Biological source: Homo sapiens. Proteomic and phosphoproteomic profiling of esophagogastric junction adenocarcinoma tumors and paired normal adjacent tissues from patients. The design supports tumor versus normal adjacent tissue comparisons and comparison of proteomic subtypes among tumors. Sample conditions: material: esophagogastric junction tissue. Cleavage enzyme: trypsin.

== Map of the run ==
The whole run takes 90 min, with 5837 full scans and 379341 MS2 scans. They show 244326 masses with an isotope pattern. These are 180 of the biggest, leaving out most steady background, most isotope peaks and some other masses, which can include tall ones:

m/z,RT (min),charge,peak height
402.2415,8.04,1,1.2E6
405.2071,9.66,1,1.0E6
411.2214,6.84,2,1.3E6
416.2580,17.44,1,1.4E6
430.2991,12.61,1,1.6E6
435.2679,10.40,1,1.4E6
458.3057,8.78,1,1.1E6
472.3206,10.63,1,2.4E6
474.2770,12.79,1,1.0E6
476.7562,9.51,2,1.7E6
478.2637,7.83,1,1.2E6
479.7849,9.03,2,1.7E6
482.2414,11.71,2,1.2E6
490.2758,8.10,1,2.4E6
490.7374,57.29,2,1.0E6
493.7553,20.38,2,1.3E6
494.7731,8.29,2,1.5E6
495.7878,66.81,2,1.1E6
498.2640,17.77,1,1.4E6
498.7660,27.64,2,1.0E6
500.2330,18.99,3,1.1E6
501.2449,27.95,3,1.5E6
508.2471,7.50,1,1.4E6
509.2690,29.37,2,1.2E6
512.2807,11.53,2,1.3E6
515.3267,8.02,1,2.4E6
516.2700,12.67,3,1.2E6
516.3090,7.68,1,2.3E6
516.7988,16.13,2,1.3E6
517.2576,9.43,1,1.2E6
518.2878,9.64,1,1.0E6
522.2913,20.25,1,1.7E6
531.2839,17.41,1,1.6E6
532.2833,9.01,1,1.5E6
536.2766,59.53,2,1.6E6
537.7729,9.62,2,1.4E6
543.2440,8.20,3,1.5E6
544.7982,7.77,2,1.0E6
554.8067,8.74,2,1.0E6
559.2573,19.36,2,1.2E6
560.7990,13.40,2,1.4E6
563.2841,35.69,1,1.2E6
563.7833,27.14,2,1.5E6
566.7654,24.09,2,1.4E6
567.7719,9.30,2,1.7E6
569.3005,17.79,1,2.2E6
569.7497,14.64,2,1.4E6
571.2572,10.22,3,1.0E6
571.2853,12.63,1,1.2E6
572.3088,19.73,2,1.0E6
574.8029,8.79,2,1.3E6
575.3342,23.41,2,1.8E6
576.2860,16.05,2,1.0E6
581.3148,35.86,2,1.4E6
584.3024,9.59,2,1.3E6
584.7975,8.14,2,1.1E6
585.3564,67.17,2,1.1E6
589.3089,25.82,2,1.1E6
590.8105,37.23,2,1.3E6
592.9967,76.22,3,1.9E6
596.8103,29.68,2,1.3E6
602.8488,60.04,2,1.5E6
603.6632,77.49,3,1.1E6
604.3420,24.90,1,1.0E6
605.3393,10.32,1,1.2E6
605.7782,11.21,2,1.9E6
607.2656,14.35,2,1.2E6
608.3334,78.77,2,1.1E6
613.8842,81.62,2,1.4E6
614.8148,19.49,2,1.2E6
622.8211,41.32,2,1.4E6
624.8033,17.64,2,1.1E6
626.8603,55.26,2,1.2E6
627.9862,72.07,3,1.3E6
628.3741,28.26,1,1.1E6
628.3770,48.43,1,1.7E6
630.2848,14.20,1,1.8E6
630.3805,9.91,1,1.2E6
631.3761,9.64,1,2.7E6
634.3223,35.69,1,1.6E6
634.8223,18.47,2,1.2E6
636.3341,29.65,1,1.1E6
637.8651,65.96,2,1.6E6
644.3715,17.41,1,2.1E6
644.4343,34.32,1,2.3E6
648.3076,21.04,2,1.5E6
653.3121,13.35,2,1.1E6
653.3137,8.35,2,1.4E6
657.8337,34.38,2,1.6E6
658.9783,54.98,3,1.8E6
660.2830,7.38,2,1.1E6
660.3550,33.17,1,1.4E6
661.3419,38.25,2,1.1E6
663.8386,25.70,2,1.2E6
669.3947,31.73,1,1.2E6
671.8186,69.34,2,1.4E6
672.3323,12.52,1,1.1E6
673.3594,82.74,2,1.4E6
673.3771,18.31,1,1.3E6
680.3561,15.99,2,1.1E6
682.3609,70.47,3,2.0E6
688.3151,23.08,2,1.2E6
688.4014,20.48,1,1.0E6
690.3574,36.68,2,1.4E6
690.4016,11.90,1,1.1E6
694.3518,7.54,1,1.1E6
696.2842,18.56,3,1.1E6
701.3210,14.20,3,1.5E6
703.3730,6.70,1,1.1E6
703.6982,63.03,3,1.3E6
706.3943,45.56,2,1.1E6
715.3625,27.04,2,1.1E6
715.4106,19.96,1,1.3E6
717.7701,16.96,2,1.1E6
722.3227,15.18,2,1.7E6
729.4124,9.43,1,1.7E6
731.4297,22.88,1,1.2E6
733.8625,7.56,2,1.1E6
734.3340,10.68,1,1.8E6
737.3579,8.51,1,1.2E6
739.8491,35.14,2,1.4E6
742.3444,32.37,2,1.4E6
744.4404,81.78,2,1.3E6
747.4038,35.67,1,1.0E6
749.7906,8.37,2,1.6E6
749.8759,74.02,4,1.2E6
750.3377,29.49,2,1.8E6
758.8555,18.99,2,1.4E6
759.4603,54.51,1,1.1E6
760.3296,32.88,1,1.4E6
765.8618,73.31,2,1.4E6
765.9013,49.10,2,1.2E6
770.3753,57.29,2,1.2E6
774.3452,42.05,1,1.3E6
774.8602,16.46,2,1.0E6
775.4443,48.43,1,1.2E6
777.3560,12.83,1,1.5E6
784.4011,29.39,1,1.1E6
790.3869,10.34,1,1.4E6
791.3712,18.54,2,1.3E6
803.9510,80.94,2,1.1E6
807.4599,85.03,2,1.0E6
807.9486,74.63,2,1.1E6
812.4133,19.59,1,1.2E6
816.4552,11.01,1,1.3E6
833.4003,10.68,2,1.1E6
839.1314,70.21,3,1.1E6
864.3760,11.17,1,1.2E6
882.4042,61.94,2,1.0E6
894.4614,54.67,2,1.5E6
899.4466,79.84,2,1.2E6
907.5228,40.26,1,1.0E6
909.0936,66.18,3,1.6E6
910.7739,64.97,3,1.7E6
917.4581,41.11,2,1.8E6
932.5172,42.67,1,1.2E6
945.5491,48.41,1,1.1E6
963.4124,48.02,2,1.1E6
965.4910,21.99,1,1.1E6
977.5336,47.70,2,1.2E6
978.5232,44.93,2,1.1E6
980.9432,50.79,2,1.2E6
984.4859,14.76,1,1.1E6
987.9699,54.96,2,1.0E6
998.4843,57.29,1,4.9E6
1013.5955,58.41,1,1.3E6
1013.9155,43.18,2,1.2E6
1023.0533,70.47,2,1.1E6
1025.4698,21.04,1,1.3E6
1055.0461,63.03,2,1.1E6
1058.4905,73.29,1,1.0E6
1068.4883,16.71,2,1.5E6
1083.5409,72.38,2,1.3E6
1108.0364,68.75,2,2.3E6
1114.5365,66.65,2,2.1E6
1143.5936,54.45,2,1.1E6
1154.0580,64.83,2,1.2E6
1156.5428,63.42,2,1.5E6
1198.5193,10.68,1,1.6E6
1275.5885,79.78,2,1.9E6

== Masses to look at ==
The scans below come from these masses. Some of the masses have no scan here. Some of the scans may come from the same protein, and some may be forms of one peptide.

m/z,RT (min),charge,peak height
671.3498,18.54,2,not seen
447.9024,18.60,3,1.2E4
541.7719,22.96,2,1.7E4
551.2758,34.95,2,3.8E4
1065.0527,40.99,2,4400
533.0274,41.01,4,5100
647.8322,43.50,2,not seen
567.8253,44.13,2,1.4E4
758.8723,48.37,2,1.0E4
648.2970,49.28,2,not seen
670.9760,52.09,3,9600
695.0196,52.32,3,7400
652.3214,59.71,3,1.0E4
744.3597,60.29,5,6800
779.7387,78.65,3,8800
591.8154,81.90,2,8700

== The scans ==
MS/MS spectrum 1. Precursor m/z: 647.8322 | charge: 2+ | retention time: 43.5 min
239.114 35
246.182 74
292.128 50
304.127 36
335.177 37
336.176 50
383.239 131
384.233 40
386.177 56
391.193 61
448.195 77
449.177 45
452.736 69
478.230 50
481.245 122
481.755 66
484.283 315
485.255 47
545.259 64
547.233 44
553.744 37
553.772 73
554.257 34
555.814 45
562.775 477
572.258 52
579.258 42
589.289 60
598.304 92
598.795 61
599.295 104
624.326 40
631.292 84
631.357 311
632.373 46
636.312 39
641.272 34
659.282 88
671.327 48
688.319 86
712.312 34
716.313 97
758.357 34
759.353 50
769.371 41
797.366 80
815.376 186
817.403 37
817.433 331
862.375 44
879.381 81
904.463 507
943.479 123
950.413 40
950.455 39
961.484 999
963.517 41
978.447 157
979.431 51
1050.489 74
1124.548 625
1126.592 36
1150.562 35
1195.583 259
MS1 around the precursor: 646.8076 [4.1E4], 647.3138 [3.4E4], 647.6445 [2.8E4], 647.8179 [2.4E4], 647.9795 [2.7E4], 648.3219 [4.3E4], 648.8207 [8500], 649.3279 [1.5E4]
Best hit: VAYGSWFTHVK (prob. 99%)
Source protein: Sulfotransferase 1B1 (SULT1B1, O43704)
Peak labels:
239.114 35 int TH
246.182 74 y(2)
292.128 50 int AYG
304.127 36 none
335.177 37 none
336.176 50 none
383.239 131 y(3)
384.233 40 none
386.177 56 none
391.193 61 b(4)
448.195 77 none
449.177 45 none
452.736 69 y(7)²⁺
478.230 50 b(5)
481.245 122 y(8)²⁺
481.755 66 none
484.283 315 y(4)
485.255 47 none
545.259 64 none
547.233 44 none
553.744 37 none
553.772 73 y(9)-H2O²⁺
554.257 34 y(9)-NH3²⁺
555.814 45 none
562.775 477 y(9)²⁺
572.258 52 int WFTH
579.258 42 none
589.289 60 y(10)-H2O²⁺
598.304 92 y(10)²⁺
598.795 61 none
599.295 104 none
624.326 40 none
631.292 84 none
631.357 311 y(5)
632.373 46 none
636.312 39 none
641.272 34 none
659.282 88 none
671.327 48 none
688.319 86 none
712.312 34 none
716.313 97 none
758.357 34 none
759.353 50 none
769.371 41 none
797.366 80 none
815.376 186 none
817.403 37 none
817.433 331 y(6)
862.375 44 none
879.381 81 none
904.463 507 y(7)
943.479 123 y(8)-H2O
950.413 40 none
950.455 39 none
961.484 999 y(8)
963.517 41 none
978.447 157 none
979.431 51 none
1050.489 74 none
1124.548 625 y(9)
1126.592 36 none
1150.562 35 none
1195.583 259 y(10)

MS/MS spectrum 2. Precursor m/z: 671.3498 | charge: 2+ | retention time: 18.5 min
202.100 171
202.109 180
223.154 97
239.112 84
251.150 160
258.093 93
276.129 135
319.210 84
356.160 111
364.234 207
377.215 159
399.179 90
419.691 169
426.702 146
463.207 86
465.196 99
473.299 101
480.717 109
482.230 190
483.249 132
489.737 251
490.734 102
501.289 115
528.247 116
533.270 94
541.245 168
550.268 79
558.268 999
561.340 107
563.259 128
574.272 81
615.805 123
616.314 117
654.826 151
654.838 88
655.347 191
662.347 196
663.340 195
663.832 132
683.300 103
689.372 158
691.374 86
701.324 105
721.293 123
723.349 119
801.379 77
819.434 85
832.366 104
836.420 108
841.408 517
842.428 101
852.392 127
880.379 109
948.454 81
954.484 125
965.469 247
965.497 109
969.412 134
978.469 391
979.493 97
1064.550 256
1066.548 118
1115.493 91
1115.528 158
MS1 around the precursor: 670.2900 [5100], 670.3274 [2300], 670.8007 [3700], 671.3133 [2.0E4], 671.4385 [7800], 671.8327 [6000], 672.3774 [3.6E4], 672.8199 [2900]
Best hit: IIHHTSFEVMK (prob. 99%)
Source protein: Sulfotransferase 1B1 (SULT1B1, O43704)
Peak labels:
202.100 171 none
202.109 180 none
223.154 97 none
239.112 84 none
251.150 160 none
258.093 93 none
276.129 135 none
319.210 84 none
356.160 111 none
364.234 207 b(3)
377.215 159 none
399.179 90 none
419.691 169 none
426.702 146 none
463.207 86 int HHTS
465.196 99 int TSFE
473.299 101 a(4)
480.717 109 none
482.230 190 none
483.249 132 b(8)²⁺
489.737 251 y(8)²⁺
490.734 102 none
501.289 115 b(4)
528.247 116 none
533.270 94 none
541.245 168 none
550.268 79 none
558.268 999 y(9)²⁺
561.340 107 none
563.259 128 none
574.272 81 none
615.805 123 none
616.314 117 none
654.826 151 none
654.838 88 none
655.347 191 none
662.347 196 precursor-H2O²⁺
663.340 195 none
663.832 132 none
683.300 103 none
689.372 158 b(6)
691.374 86 none
701.324 105 none
721.293 123 none
723.349 119 none
801.379 77 none
819.434 85 none
832.366 104 none
836.420 108 none
841.408 517 y(7)
842.428 101 none
852.392 127 none
880.379 109 none
948.454 81 none
954.484 125 none
965.469 247 none
965.497 109 none
969.412 134 none
978.469 391 y(8)
979.493 97 none
1064.550 256 b(9)
1066.548 118 none
1115.493 91 none
1115.528 158 y(9)

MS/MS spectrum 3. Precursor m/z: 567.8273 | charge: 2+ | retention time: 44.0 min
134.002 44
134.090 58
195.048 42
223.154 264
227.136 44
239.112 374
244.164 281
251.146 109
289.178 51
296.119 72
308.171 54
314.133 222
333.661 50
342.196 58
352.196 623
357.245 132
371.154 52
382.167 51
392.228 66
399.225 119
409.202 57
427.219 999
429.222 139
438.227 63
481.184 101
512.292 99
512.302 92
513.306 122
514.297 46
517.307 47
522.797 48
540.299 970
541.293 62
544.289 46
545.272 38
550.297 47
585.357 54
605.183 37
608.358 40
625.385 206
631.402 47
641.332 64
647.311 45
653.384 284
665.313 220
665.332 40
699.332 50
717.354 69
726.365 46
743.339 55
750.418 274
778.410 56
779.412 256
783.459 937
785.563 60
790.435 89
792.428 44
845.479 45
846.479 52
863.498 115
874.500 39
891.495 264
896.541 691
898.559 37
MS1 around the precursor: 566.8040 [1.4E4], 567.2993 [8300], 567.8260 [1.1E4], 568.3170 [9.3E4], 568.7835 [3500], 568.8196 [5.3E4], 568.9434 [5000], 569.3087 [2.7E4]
Best hit: THLPTDLLPK (prob. 99%)
Source protein: Sulfotransferase 1B1 (SULT1B1, O43704)
Peak labels:
134.002 44 none
134.090 58 none
195.048 42 none
223.154 264 none
227.136 44 y(2)-NH3
239.112 374 b(2)
244.164 281 y(2)
251.146 109 none
289.178 51 none
296.119 72 none
308.171 54 none
314.133 222 int PTD
333.661 50 none
342.196 58 none
352.196 623 b(3)
357.245 132 y(3)
371.154 52 none
382.167 51 none
392.228 66 y(7)²⁺
399.225 119 none
409.202 57 none
427.219 999 int LPTD
429.222 139 none
438.227 63 none
481.184 101 none
512.292 99 none
512.302 92 none
513.306 122 none
514.297 46 none
517.307 47 y(9)²⁺
522.797 48 none
540.299 970 int PTDLL
541.293 62 none
544.289 46 none
545.272 38 none
550.297 47 b(5)
585.357 54 y(5)
605.183 37 none
608.358 40 none
625.385 206 none
631.402 47 none
641.332 64 none
647.311 45 b(6)-H2O
653.384 284 none
665.313 220 none
665.332 40 b(6)
699.332 50 none
717.354 69 none
726.365 46 none
743.339 55 none
750.418 274 none
778.410 56 b(7)
779.412 256 none
783.459 937 y(7)
785.563 60 none
790.435 89 none
792.428 44 none
845.479 45 none
846.479 52 none
863.498 115 a(8)
874.500 39 none
891.495 264 b(8)
896.541 691 y(8)
898.559 37 none

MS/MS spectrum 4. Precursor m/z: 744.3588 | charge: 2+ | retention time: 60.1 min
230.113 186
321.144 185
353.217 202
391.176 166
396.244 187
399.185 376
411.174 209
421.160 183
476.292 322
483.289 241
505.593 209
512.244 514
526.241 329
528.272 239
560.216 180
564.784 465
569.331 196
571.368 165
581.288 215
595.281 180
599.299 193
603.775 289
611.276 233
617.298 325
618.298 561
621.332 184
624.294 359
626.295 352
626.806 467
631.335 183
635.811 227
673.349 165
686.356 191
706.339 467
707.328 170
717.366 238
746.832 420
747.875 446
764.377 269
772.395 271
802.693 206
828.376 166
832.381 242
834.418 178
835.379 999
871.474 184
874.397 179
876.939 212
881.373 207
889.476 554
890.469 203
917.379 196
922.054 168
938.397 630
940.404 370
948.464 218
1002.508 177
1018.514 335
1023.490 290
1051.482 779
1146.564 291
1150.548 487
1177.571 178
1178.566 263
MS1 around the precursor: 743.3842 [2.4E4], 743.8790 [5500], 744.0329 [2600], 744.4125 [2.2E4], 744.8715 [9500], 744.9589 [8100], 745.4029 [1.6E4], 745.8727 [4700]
Best hit: VNIHC[+57.0215]PC[+57.0215]GLVTAF (prob. 99%)
Source protein: Trans-3-hydroxy-L-proline dehydratase (L3HYPDH, Q96EM0)
Peak labels:
230.113 186 none
321.144 185 none
353.217 202 none
391.176 166 none
396.244 187 none
399.185 376 none
411.174 209 none
421.160 183 none
476.292 322 none
483.289 241 none
505.593 209 none
512.244 514 none
526.241 329 b(9)²⁺
528.272 239 none
560.216 180 none
564.784 465 none
569.331 196 none
571.368 165 none
581.288 215 none
595.281 180 none
599.299 193 none
603.775 289 none
611.276 233 none
617.298 325 b(11)-H2O²⁺
618.298 561 none
621.332 184 none
624.294 359 b(5)
626.295 352 b(11)²⁺
626.806 467 none
631.335 183 none
635.811 227 none
673.349 165 none
686.356 191 none
706.339 467 none
707.328 170 none
717.366 238 none
746.832 420 none
747.875 446 none
764.377 269 none
772.395 271 none
802.693 206 none
828.376 166 none
832.381 242 none
834.418 178 none
835.379 999 none
871.474 184 none
874.397 179 none
876.939 212 none
881.373 207 b(7)
889.476 554 none
890.469 203 none
917.379 196 none
922.054 168 none
938.397 630 b(8)
940.404 370 none
948.464 218 none
1002.508 177 none
1018.514 335 none
1023.490 290 a(9)
1051.482 779 b(9)
1146.564 291 none
1150.548 487 b(10)
1177.571 178 none
1178.566 263 none

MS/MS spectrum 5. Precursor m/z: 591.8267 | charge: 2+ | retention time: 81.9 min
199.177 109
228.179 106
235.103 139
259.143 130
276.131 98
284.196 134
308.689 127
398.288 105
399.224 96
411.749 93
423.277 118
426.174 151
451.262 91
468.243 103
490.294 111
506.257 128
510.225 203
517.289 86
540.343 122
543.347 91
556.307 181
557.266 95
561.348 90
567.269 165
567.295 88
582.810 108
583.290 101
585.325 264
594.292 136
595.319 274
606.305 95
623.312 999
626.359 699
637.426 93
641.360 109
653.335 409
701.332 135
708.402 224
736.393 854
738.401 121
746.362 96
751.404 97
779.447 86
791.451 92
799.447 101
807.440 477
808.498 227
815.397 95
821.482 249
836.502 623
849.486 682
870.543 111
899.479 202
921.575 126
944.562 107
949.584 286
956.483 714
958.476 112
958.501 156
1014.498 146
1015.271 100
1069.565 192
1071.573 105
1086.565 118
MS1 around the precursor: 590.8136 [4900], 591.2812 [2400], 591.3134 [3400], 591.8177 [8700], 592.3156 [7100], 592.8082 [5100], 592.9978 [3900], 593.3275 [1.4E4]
Best hit: ILGDLSHLLAM (prob. 99%)
Source protein: ER lumen protein-retaining receptor 3 (KDELR3, O43731)
Peak labels:
199.177 109 a(2)
228.179 106 none
235.103 139 none
259.143 130 none
276.131 98 none
284.196 134 b(3)
308.689 127 none
398.288 105 none
399.224 96 b(4)
411.749 93 none
423.277 118 none
426.174 151 none
451.262 91 int LSHL
468.243 103 none
490.294 111 none
506.257 128 none
510.225 203 none
517.289 86 none
540.343 122 none
543.347 91 none
556.307 181 none
557.266 95 none
561.348 90 none
567.269 165 none
567.295 88 none
582.810 108 none
583.290 101 none
585.325 264 none
594.292 136 none
595.319 274 none
606.305 95 none
623.312 999 none
626.359 699 none
637.426 93 none
641.360 109 none
653.335 409 y(6)-H2O
701.332 135 none
708.402 224 a(7)
736.393 854 b(7)
738.401 121 none
746.362 96 none
751.404 97 none
779.447 86 none
791.451 92 none
799.447 101 none
807.440 477 none
808.498 227 none
815.397 95 none
821.482 249 a(8)
836.502 623 none
849.486 682 b(8)
870.543 111 none
899.479 202 y(8)
921.575 126 none
944.562 107 b(9)-H2O
949.584 286 none
956.483 714 y(9)
958.476 112 none
958.501 156 none
1014.498 146 none
1015.271 100 none
1069.565 192 y(10)
1071.573 105 none
1086.565 118 none

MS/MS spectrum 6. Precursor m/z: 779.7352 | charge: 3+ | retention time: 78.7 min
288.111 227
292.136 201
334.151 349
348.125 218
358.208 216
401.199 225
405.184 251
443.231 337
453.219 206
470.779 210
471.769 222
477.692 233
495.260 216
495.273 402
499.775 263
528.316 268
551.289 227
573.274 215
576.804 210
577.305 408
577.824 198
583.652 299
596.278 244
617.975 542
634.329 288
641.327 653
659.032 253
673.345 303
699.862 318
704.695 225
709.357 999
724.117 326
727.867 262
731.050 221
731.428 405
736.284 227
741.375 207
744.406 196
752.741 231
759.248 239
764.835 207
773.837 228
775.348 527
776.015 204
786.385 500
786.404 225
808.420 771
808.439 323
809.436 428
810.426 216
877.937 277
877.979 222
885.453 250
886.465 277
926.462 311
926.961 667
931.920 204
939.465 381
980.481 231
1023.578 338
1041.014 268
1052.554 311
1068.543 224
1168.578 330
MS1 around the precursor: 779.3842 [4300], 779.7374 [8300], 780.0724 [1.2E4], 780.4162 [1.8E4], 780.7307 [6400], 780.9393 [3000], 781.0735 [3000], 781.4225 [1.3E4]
Best hit: FHSVPAFVLATDLMVDVPGHGK (prob. 90%)
Source protein: Trans-3-hydroxy-L-proline dehydratase (L3HYPDH, Q96EM0)
Peak labels:
288.111 227 none
292.136 201 int PGH
334.151 349 none
348.125 218 none
358.208 216 none
401.199 225 int LATD
405.184 251 none
443.231 337 b(8)²⁺
453.219 206 b(4)-H2O
470.779 210 none
471.769 222 none
477.692 233 none
495.260 216 none
495.273 402 y(5)
499.775 263 b(9)²⁺
528.316 268 int PAFVL
551.289 227 none
573.274 215 none
576.804 210 b(11)-H2O²⁺
577.305 408 y(6)-NH3
577.824 198 none
583.652 299 none
596.278 244 none
617.975 542 none
634.329 288 b(12)-H2O²⁺
641.327 653 none
659.032 253 none
673.345 303 none
699.862 318 b(13)²⁺
704.695 225 none
709.357 999 y(7)
724.117 326 none
727.867 262 none
731.050 221 none
731.428 405 none
736.284 227 none
741.375 207 none
744.406 196 none
752.741 231 none
759.248 239 none
764.835 207 none
773.837 228 none
775.348 527 none
776.015 204 none
786.385 500 b(7)
786.404 225 none
808.420 771 none
808.439 323 y(8)
809.436 428 none
810.426 216 none
877.937 277 none
877.979 222 none
885.453 250 b(8)
886.465 277 none
926.462 311 none
926.961 667 none
931.920 204 none
939.465 381 y(9)
980.481 231 none
1023.578 338 none
1041.014 268 none
1052.554 311 y(10)
1068.543 224 none
1168.578 330 none

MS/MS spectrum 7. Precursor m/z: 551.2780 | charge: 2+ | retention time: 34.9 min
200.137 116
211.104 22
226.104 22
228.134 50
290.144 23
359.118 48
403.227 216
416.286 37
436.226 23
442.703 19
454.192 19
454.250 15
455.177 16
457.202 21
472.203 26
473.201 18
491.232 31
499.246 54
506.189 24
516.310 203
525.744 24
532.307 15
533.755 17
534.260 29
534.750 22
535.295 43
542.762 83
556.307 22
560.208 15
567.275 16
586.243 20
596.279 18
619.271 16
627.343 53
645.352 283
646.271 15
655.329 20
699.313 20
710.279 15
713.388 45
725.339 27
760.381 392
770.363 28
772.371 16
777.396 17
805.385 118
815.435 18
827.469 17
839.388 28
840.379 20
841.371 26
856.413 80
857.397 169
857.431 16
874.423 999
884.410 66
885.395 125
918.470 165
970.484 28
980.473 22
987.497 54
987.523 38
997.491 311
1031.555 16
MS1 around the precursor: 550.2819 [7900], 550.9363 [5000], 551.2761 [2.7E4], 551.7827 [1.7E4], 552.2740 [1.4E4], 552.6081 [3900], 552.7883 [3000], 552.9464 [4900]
Best hit: NLNDEILDR (prob. 99%)
Source protein: Sulfotransferase 1B1 (SULT1B1, O43704)
Peak labels:
200.137 116 a(2)
211.104 22 b(2)-NH3
226.104 22 none
228.134 50 b(2)
290.144 23 y(2)
359.118 48 int NDE
403.227 216 y(3)
416.286 37 none
436.226 23 none
442.703 19 none
454.192 19 none
454.250 15 none
455.177 16 none
457.202 21 b(4)
472.203 26 int LNDE
473.201 18 none
491.232 31 none
499.246 54 none
506.189 24 none
516.310 203 y(4)
525.744 24 none
532.307 15 none
533.755 17 none
534.260 29 none
534.750 22 none
535.295 43 none
542.762 83 precursor-NH3²⁺
556.307 22 none
560.208 15 none
567.275 16 none
586.243 20 b(5)
596.279 18 none
619.271 16 none
627.343 53 y(5)-H2O
645.352 283 y(5)
646.271 15 none
655.329 20 none
699.313 20 none
710.279 15 none
713.388 45 none
725.339 27 none
760.381 392 y(6)
770.363 28 none
772.371 16 none
777.396 17 none
805.385 118 none
815.435 18 none
827.469 17 none
839.388 28 none
840.379 20 none
841.371 26 none
856.413 80 y(7)-H2O
857.397 169 y(7)-NH3
857.431 16 none
874.423 999 y(7)
884.410 66 none
885.395 125 none
918.470 165 none
970.484 28 y(8)-NH3
980.473 22 none
987.497 54 y(8)
987.523 38 none
997.491 311 none
1031.555 16 none

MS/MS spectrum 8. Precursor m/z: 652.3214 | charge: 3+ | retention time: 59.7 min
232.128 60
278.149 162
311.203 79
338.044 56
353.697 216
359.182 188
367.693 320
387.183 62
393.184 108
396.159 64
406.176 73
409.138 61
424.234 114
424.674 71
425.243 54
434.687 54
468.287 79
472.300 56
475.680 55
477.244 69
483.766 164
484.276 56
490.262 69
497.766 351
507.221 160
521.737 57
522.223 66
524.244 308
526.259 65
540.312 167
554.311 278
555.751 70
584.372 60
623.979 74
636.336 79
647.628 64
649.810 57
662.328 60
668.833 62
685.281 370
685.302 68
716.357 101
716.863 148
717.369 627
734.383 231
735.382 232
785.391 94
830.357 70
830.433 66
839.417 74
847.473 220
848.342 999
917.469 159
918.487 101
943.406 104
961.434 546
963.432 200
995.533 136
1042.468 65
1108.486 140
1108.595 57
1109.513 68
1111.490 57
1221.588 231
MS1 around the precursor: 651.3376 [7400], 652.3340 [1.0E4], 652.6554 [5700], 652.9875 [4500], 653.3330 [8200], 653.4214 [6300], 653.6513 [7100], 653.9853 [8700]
Best hit: KEEHPILFLYYEDMK (prob. 99%)
Source protein: Sulfotransferase 1B1 (SULT1B1, O43704)
Peak labels:
232.128 60 none
278.149 162 y(2)
311.203 79 none
338.044 56 none
353.697 216 none
359.182 188 b(6)-NH3²⁺
367.693 320 b(6)²⁺
387.183 62 b(3)
393.184 108 y(3)
396.159 64 none
406.176 73 none
409.138 61 none
424.234 114 b(7)²⁺
424.674 71 y(6)²⁺
425.243 54 none
434.687 54 none
468.287 79 none
472.300 56 none
475.680 55 none
477.244 69 int EHPI
483.766 164 none
484.276 56 none
490.262 69 none
497.766 351 b(8)²⁺
507.221 160 b(4)-NH3
521.737 57 none
522.223 66 y(4)
524.244 308 b(4)
526.259 65 none
540.312 167 none
554.311 278 b(9)²⁺
555.751 70 none
584.372 60 int PILFL
623.979 74 none
636.336 79 none
647.628 64 none
649.810 57 none
662.328 60 none
668.833 62 none
685.281 370 y(5)
685.302 68 none
716.357 101 y(11)²⁺
716.863 148 y(11)²⁺ 13C
717.369 627 b(11)²⁺
734.383 231 b(6)
735.382 232 none
785.391 94 none
830.357 70 none
830.433 66 b(7)-NH3
839.417 74 b(13)²⁺
847.473 220 b(7)
848.342 999 y(6)
917.469 159 none
918.487 101 none
943.406 104 y(7)-H2O
961.434 546 y(7)
963.432 200 none
995.533 136 none
1042.468 65 none
1108.486 140 y(8)
1108.595 57 none
1109.513 68 none
1111.490 57 none
1221.588 231 y(9)

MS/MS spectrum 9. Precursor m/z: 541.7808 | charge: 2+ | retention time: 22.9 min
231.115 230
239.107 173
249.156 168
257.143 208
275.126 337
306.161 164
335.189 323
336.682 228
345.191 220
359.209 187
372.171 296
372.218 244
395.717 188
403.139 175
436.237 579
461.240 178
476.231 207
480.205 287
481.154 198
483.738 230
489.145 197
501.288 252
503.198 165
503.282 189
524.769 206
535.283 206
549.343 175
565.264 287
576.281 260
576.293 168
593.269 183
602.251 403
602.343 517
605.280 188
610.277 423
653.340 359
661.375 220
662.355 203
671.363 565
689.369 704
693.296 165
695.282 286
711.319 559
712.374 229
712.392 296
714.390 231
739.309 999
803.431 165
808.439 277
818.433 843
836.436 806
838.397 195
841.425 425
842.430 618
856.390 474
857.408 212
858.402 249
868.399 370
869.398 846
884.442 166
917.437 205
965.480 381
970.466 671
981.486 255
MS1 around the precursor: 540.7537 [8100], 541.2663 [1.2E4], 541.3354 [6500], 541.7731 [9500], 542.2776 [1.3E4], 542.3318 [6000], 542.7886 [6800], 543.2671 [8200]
Compared with scan 2, this peptide measures about 259.14 Da lighter. Recurring here: scan 2's b(4) and b(6). Moved by the same mass: that scan's y(9) to 856.390 (y(7) here).
Best hit: IIHHTSFEV (prob. 99%)
Source protein: Sulfotransferase 1B1 (SULT1B1, O43704)
Peak labels:
231.115 230 none
239.107 173 none
249.156 168 none
257.143 208 none
275.126 337 none
306.161 164 none
335.189 323 none
336.682 228 none
345.191 220 b(6)²⁺
359.209 187 none
372.171 296 none
372.218 244 none
395.717 188 none
403.139 175 none
436.237 579 none
461.240 178 none
476.231 207 y(8)-H2O²⁺
480.205 287 none
481.154 198 none
483.738 230 none
489.145 197 none
501.288 252 b(4)
503.198 165 none
503.282 189 none
524.769 206 none
535.283 206 none
549.343 175 none
565.264 287 none
576.281 260 none
576.293 168 none
593.269 183 none
602.251 403 none
602.343 517 b(5)
605.280 188 none
610.277 423 none
653.340 359 none
661.375 220 a(6)
662.355 203 none
671.363 565 b(6)-H2O
689.369 704 b(6)
693.296 165 none
695.282 286 none
711.319 559 none
712.374 229 none
712.392 296 none
714.390 231 none
739.309 999 none
803.431 165 none
808.439 277 a(7)
818.433 843 b(7)-H2O
836.436 806 b(7)
838.397 195 none
841.425 425 none
842.430 618 none
856.390 474 y(7)
857.408 212 none
858.402 249 none
868.399 370 none
869.398 846 none
884.442 166 none
917.437 205 none
965.480 381 b(8)
970.466 671 none
981.486 255 none

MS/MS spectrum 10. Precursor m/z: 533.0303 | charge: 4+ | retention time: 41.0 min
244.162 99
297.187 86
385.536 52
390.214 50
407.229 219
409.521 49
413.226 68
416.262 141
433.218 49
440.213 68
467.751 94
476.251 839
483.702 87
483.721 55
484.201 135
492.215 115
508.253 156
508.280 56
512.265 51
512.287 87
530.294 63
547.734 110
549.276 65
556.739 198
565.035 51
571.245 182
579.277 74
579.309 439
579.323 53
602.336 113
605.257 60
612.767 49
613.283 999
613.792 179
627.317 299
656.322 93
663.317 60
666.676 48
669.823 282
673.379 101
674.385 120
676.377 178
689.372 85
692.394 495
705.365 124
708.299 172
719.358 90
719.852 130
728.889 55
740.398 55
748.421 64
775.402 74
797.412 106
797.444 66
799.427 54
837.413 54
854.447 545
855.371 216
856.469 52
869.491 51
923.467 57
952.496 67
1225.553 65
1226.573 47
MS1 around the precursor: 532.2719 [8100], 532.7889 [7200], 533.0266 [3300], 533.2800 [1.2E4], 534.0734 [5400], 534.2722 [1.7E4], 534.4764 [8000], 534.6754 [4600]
Best hit: IEQFHSRPDDIVIATYPK (prob. 90%)
Source protein: Sulfotransferase 1B1 (SULT1B1, O43704)
Peak labels:
244.162 99 y(2)
297.187 86 none
385.536 52 none
390.214 50 none
407.229 219 y(3)
409.521 49 none
413.226 68 none
416.262 141 none
433.218 49 none
440.213 68 none
467.751 94 none
476.251 839 none
483.702 87 none
483.721 55 none
484.201 135 none
492.215 115 none
508.253 156 none
508.280 56 y(4)
512.265 51 none
512.287 87 none
530.294 63 none
547.734 110 none
549.276 65 none
556.739 198 none
565.035 51 none
571.245 182 none
579.277 74 none
579.309 439 y(5)
579.323 53 none
602.336 113 none
605.257 60 none
612.767 49 none
613.283 999 b(10)²⁺
613.792 179 none
627.317 299 none
656.322 93 none
663.317 60 none
666.676 48 none
669.823 282 b(11)²⁺
673.379 101 none
674.385 120 y(6)-H2O
676.377 178 none
689.372 85 none
692.394 495 y(6)
705.365 124 none
708.299 172 none
719.358 90 b(12)²⁺
719.852 130 none
728.889 55 y(13)-H2O²⁺
740.398 55 none
748.421 64 none
775.402 74 none
797.412 106 y(14)-H2O²⁺
797.444 66 none
799.427 54 none
837.413 54 none
854.447 545 none
855.371 216 none
856.469 52 none
869.491 51 none
923.467 57 none
952.496 67 none
1225.553 65 b(10)
1226.573 47 none

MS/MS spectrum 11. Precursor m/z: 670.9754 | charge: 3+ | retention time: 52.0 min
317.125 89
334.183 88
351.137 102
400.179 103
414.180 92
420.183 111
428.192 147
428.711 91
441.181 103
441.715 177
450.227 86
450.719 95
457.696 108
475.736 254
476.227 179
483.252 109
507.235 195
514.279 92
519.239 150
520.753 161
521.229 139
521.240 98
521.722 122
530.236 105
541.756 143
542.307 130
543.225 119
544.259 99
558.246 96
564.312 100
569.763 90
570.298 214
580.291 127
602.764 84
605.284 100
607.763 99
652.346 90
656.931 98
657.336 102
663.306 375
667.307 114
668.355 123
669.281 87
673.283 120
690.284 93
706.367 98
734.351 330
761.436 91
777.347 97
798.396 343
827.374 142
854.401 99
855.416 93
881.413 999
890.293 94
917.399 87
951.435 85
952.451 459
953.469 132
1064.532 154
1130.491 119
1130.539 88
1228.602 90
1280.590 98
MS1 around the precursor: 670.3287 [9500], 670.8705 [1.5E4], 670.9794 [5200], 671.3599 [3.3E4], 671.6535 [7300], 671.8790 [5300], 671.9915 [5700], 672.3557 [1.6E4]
Best hit: LVHGYPMTC[+57.0215]AFASNWEK (prob. 99%)
Source protein: Sulfotransferase 1B1 (SULT1B1, O43704)
Peak labels:
317.125 89 none
334.183 88 b(6)²⁺
351.137 102 none
400.179 103 none
414.180 92 none
420.183 111 none
428.192 147 none
428.711 91 none
441.181 103 none
441.715 177 none
450.227 86 b(8)²⁺
450.719 95 none
457.696 108 none
475.736 254 none
476.227 179 none
483.252 109 none
507.235 195 none
514.279 92 none
519.239 150 none
520.753 161 none
521.229 139 none
521.240 98 b(9)-H2O²⁺
521.722 122 none
530.236 105 b(9)²⁺
541.756 143 none
542.307 130 a(5)
543.225 119 none
544.259 99 none
558.246 96 none
564.312 100 none
569.763 90 none
570.298 214 b(5)
580.291 127 none
602.764 84 none
605.284 100 none
607.763 99 none
652.346 90 none
656.931 98 none
657.336 102 none
663.306 375 y(5)
667.307 114 none
668.355 123 none
669.281 87 none
673.283 120 none
690.284 93 none
706.367 98 none
734.351 330 y(6)
761.436 91 none
777.347 97 none
798.396 343 b(7)
827.374 142 none
854.401 99 none
855.416 93 none
881.413 999 y(7)
890.293 94 none
917.399 87 none
951.435 85 none
952.451 459 y(8)
953.469 132 none
1064.532 154 none
1130.491 119 b(10)
1130.539 88 none
1228.602 90 none
1280.590 98 none

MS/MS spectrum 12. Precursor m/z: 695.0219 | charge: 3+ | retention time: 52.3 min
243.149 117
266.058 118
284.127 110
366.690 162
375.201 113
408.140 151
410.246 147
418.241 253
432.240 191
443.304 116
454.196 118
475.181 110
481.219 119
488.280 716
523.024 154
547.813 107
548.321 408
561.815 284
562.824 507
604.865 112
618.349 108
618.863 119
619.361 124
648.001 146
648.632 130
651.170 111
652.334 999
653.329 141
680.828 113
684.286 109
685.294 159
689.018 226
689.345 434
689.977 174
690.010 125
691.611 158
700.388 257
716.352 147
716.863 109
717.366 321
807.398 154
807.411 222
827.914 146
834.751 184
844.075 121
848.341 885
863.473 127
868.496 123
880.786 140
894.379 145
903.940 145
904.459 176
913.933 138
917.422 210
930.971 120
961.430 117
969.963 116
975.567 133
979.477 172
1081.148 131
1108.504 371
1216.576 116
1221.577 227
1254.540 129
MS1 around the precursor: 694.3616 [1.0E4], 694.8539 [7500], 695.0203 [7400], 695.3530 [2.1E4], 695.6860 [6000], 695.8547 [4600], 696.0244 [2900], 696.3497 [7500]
Compared with scan 8, this peptide measures about 128.10 Da heavier. Recurring here: scan 8's y(5), y(6), y(7), y(8), y(9) and y(11)²⁺. Moved by the same mass, divided by the ion's charge: scan 8's b(4) to 652.334 (b(5) here), b(7) to 975.567 (b(8) here), b(7)²⁺ to 488.280 (b(8)²⁺ here), b(8)²⁺ to 561.815 (b(9)²⁺ here), b(9)²⁺ to 618.349 (b(10)²⁺ here).
Best hit: KKEEHPILFLYYEDMK (prob. 99%)
Source protein: Sulfotransferase 1B1 (SULT1B1, O43704)
Peak labels:
243.149 117 none
266.058 118 none
284.127 110 none
366.690 162 b(6)-NH3²⁺
375.201 113 b(6)²⁺
408.140 151 int YED
410.246 147 none
418.241 253 none
432.240 191 none
443.304 116 none
454.196 118 none
475.181 110 none
481.219 119 y(7)²⁺
488.280 716 b(8)²⁺
523.024 154 none
547.813 107 none
548.321 408 none
561.815 284 b(9)²⁺
562.824 507 none
604.865 112 none
618.349 108 b(10)²⁺
618.863 119 none
619.361 124 none
648.001 146 none
648.632 130 none
651.170 111 none
652.334 999 b(5)
653.329 141 none
680.828 113 none
684.286 109 none
685.294 159 y(5)
689.018 226 precursor-H2O³⁺
689.345 434 precursor-NH3³⁺
689.977 174 none
690.010 125 none
691.611 158 none
700.388 257 none
716.352 147 y(11)²⁺
716.863 109 none
717.366 321 none
807.398 154 none
807.411 222 none
827.914 146 none
834.751 184 none
844.075 121 none
848.341 885 y(6)
863.473 127 none
868.496 123 none
880.786 140 none
894.379 145 none
903.940 145 none
904.459 176 none
913.933 138 y(14)²⁺
917.422 210 none
930.971 120 none
961.430 117 y(7)
969.963 116 none
975.567 133 b(8)
979.477 172 none
1081.148 131 none
1108.504 371 y(8)
1216.576 116 none
1221.577 227 y(9)
1254.540 129 none

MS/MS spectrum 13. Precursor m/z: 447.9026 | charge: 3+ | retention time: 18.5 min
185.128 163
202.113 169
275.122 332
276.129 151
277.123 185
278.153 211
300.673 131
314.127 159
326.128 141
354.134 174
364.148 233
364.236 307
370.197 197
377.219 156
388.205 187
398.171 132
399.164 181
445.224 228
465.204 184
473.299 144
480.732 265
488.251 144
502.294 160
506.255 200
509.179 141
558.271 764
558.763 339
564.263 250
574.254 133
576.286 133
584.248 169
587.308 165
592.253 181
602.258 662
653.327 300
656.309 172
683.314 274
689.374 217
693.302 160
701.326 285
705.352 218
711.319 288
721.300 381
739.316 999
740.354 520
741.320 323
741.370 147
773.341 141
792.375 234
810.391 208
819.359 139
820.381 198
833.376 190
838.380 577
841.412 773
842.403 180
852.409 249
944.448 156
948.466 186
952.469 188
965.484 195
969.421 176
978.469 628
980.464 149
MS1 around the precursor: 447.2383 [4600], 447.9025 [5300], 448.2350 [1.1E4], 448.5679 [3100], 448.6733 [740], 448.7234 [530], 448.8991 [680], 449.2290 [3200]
Same neutral mass as scan 2, in a different charge state and at about the same time. The peaks in common include that scan's b(3), b(6), y(7), y(8) and y(9)²⁺.
Best hit: IIHHTSFEVMK (prob. 99%)
Source protein: Sulfotransferase 1B1 (SULT1B1, O43704)
Peak labels:
185.128 163 none
202.113 169 none
275.122 332 none
276.129 151 none
277.123 185 none
278.153 211 y(2)
300.673 131 none
314.127 159 none
326.128 141 none
354.134 174 none
364.148 233 int SFE
364.236 307 b(3)
370.197 197 none
377.219 156 y(3)
388.205 187 none
398.171 132 none
399.164 181 none
445.224 228 none
465.204 184 none
473.299 144 none
480.732 265 y(8)-H2O²⁺
488.251 144 y(4)-H2O
502.294 160 none
506.255 200 y(4)
509.179 141 none
558.271 764 y(9)²⁺
558.763 339 none
564.263 250 none
574.254 133 none
576.286 133 none
584.248 169 none
587.308 165 none
592.253 181 none
602.258 662 none
653.327 300 y(5)
656.309 172 none
683.314 274 none
689.374 217 b(6)
693.302 160 none
701.326 285 none
705.352 218 none
711.319 288 none
721.300 381 none
739.316 999 none
740.354 520 y(6)
741.320 323 none
741.370 147 none
773.341 141 none
792.375 234 none
810.391 208 none
819.359 139 none
820.381 198 none
833.376 190 none
838.380 577 none
841.412 773 y(7)
842.403 180 none
852.409 249 none
944.448 156 none
948.466 186 none
952.469 188 none
965.484 195 b(8)
969.421 176 none
978.469 628 y(8)
980.464 149 none

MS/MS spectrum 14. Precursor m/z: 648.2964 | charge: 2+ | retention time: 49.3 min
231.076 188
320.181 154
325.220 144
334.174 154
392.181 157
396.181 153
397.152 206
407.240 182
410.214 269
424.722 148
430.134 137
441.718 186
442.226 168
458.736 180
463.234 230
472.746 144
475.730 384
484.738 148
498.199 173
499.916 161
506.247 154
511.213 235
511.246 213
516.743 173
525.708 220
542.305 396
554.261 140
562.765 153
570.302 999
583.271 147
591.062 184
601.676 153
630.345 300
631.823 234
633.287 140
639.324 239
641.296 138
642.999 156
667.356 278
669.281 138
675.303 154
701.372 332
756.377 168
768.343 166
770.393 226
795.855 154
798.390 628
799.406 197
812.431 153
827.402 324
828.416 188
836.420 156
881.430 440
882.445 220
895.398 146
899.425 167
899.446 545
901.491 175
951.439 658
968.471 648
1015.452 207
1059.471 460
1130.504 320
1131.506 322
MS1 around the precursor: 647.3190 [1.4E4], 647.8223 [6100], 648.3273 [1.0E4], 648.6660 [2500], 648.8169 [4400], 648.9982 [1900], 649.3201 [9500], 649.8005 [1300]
Compared with scan 11, the neutral mass is about 715.33 Da lighter. Shared peaks include that scan's b(5), b(7) and b(10).
Best hit: LVHGYPMTC[+57.0215]AF (prob. 99%)
Source protein: Sulfotransferase 1B1 (SULT1B1, O43704)
Peak labels:
231.076 188 none
320.181 154 none
325.220 144 none
334.174 154 none
392.181 157 none
396.181 153 none
397.152 206 y(3)
407.240 182 b(4)
410.214 269 none
424.722 148 none
430.134 137 none
441.718 186 none
442.226 168 none
458.736 180 none
463.234 230 none
472.746 144 none
475.730 384 none
484.738 148 none
498.199 173 y(4)
499.916 161 none
506.247 154 none
511.213 235 none
511.246 213 none
516.743 173 none
525.708 220 none
542.305 396 a(5)
554.261 140 none
562.765 153 none
570.302 999 b(5)
583.271 147 none
591.062 184 none
601.676 153 none
630.345 300 none
631.823 234 none
633.287 140 none
639.324 239 none
641.296 138 none
642.999 156 none
667.356 278 b(6)
669.281 138 none
675.303 154 none
701.372 332 none
756.377 168 none
768.343 166 none
770.393 226 a(7)
795.855 154 none
798.390 628 b(7)
799.406 197 none
812.431 153 none
827.402 324 none
828.416 188 none
836.420 156 none
881.430 440 b(8)-H2O
882.445 220 none
895.398 146 none
899.425 167 none
899.446 545 b(8)
901.491 175 none
951.439 658 none
968.471 648 none
1015.452 207 none
1059.471 460 b(9)
1130.504 320 b(10)
1131.506 322 b(10) 13C

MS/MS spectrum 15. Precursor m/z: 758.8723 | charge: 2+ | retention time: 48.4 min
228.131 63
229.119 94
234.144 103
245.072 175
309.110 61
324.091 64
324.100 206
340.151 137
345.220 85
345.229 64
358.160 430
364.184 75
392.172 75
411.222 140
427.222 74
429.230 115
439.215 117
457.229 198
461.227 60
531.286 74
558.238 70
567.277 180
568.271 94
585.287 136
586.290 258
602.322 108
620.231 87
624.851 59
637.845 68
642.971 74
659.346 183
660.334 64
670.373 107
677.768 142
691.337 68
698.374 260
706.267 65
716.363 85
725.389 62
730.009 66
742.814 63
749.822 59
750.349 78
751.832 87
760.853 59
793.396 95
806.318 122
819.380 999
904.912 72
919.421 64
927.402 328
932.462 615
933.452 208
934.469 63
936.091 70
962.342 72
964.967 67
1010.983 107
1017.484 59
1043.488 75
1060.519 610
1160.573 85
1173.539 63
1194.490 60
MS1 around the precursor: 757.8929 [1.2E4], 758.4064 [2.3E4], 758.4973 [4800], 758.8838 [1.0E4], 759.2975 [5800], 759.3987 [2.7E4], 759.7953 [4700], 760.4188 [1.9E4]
Best hit: EDLVQIC[+57.0215]GAADGIR (prob. 99%)
Source protein: Upstream-binding protein 1 (UBP1, Q9NZI7)
Peak labels:
228.131 63 none
229.119 94 int DL
234.144 103 none
245.072 175 b(2)
309.110 61 none
324.091 64 none
324.100 206 none
340.151 137 b(3)-H2O
345.220 85 y(3)
345.229 64 none
358.160 430 b(3)
364.184 75 none
392.172 75 none
411.222 140 none
427.222 74 none
429.230 115 none
439.215 117 b(4)-H2O
457.229 198 b(4)
461.227 60 none
531.286 74 y(5)
558.238 70 none
567.277 180 b(5)-H2O
568.271 94 none
585.287 136 b(5)
586.290 258 none
602.322 108 y(6)
620.231 87 none
624.851 59 none
637.845 68 none
642.971 74 none
659.346 183 y(7)
660.334 64 none
670.373 107 a(6)
677.768 142 none
691.337 68 none
698.374 260 b(6)
706.267 65 none
716.363 85 none
725.389 62 none
730.009 66 none
742.814 63 none
749.822 59 none
750.349 78 precursor-NH3²⁺
751.832 87 none
760.853 59 none
793.396 95 none
806.318 122 none
819.380 999 y(8)
904.912 72 none
919.421 64 none
927.402 328 none
932.462 615 y(9)
933.452 208 none
934.469 63 none
936.091 70 none
962.342 72 none
964.967 67 none
1010.983 107 none
1017.484 59 none
1043.488 75 y(10)-NH3
1060.519 610 y(10)
1160.573 85 none
1173.539 63 none
1194.490 60 none

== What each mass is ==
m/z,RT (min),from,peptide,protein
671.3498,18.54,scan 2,IIHHTSFEVMK,SULT1B1
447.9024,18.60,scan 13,IIHHTSFEVMK,SULT1B1
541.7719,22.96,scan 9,IIHHTSFEV,SULT1B1
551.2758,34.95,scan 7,NLNDEILDR,SULT1B1
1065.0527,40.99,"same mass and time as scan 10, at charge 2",IEQFHSRPDDIVIATYPK,SULT1B1
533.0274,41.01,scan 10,IEQFHSRPDDIVIATYPK,SULT1B1
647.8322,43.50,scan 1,VAYGSWFTHVK,SULT1B1
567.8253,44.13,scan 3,THLPTDLLPK,SULT1B1
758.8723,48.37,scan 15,EDLVQIC[+57.0215]GAADGIR,UBP1
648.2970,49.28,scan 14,LVHGYPMTC[+57.0215]AF,SULT1B1
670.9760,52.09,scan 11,LVHGYPMTC[+57.0215]AFASNWEK,SULT1B1
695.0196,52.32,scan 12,KKEEHPILFLYYEDMK,SULT1B1
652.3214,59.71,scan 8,KEEHPILFLYYEDMK,SULT1B1
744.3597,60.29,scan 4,VNIHC[+57.0215]PC[+57.0215]GLVTAF,L3HYPDH
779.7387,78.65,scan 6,FHSVPAFVLATDLMVDVPGHGK,L3HYPDH
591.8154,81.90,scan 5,ILGDLSHLLAM,KDELR3

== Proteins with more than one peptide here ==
- Scans 1, 2, 3, 7, 8, 9, 10, 11, 12, 13 and 14: 10 peptides of Sulfotransferase 1B1 (SULT1B1, O43704). These scans cover residues 14-48, 108-117, 168-178, 183-198 and 215-234 of its 296 residues.
- Scans 4 and 6: 2 peptides of Trans-3-hydroxy-L-proline dehydratase (L3HYPDH, Q96EM0). These scans cover residues 133-145 and 159-180 of its 354 residues.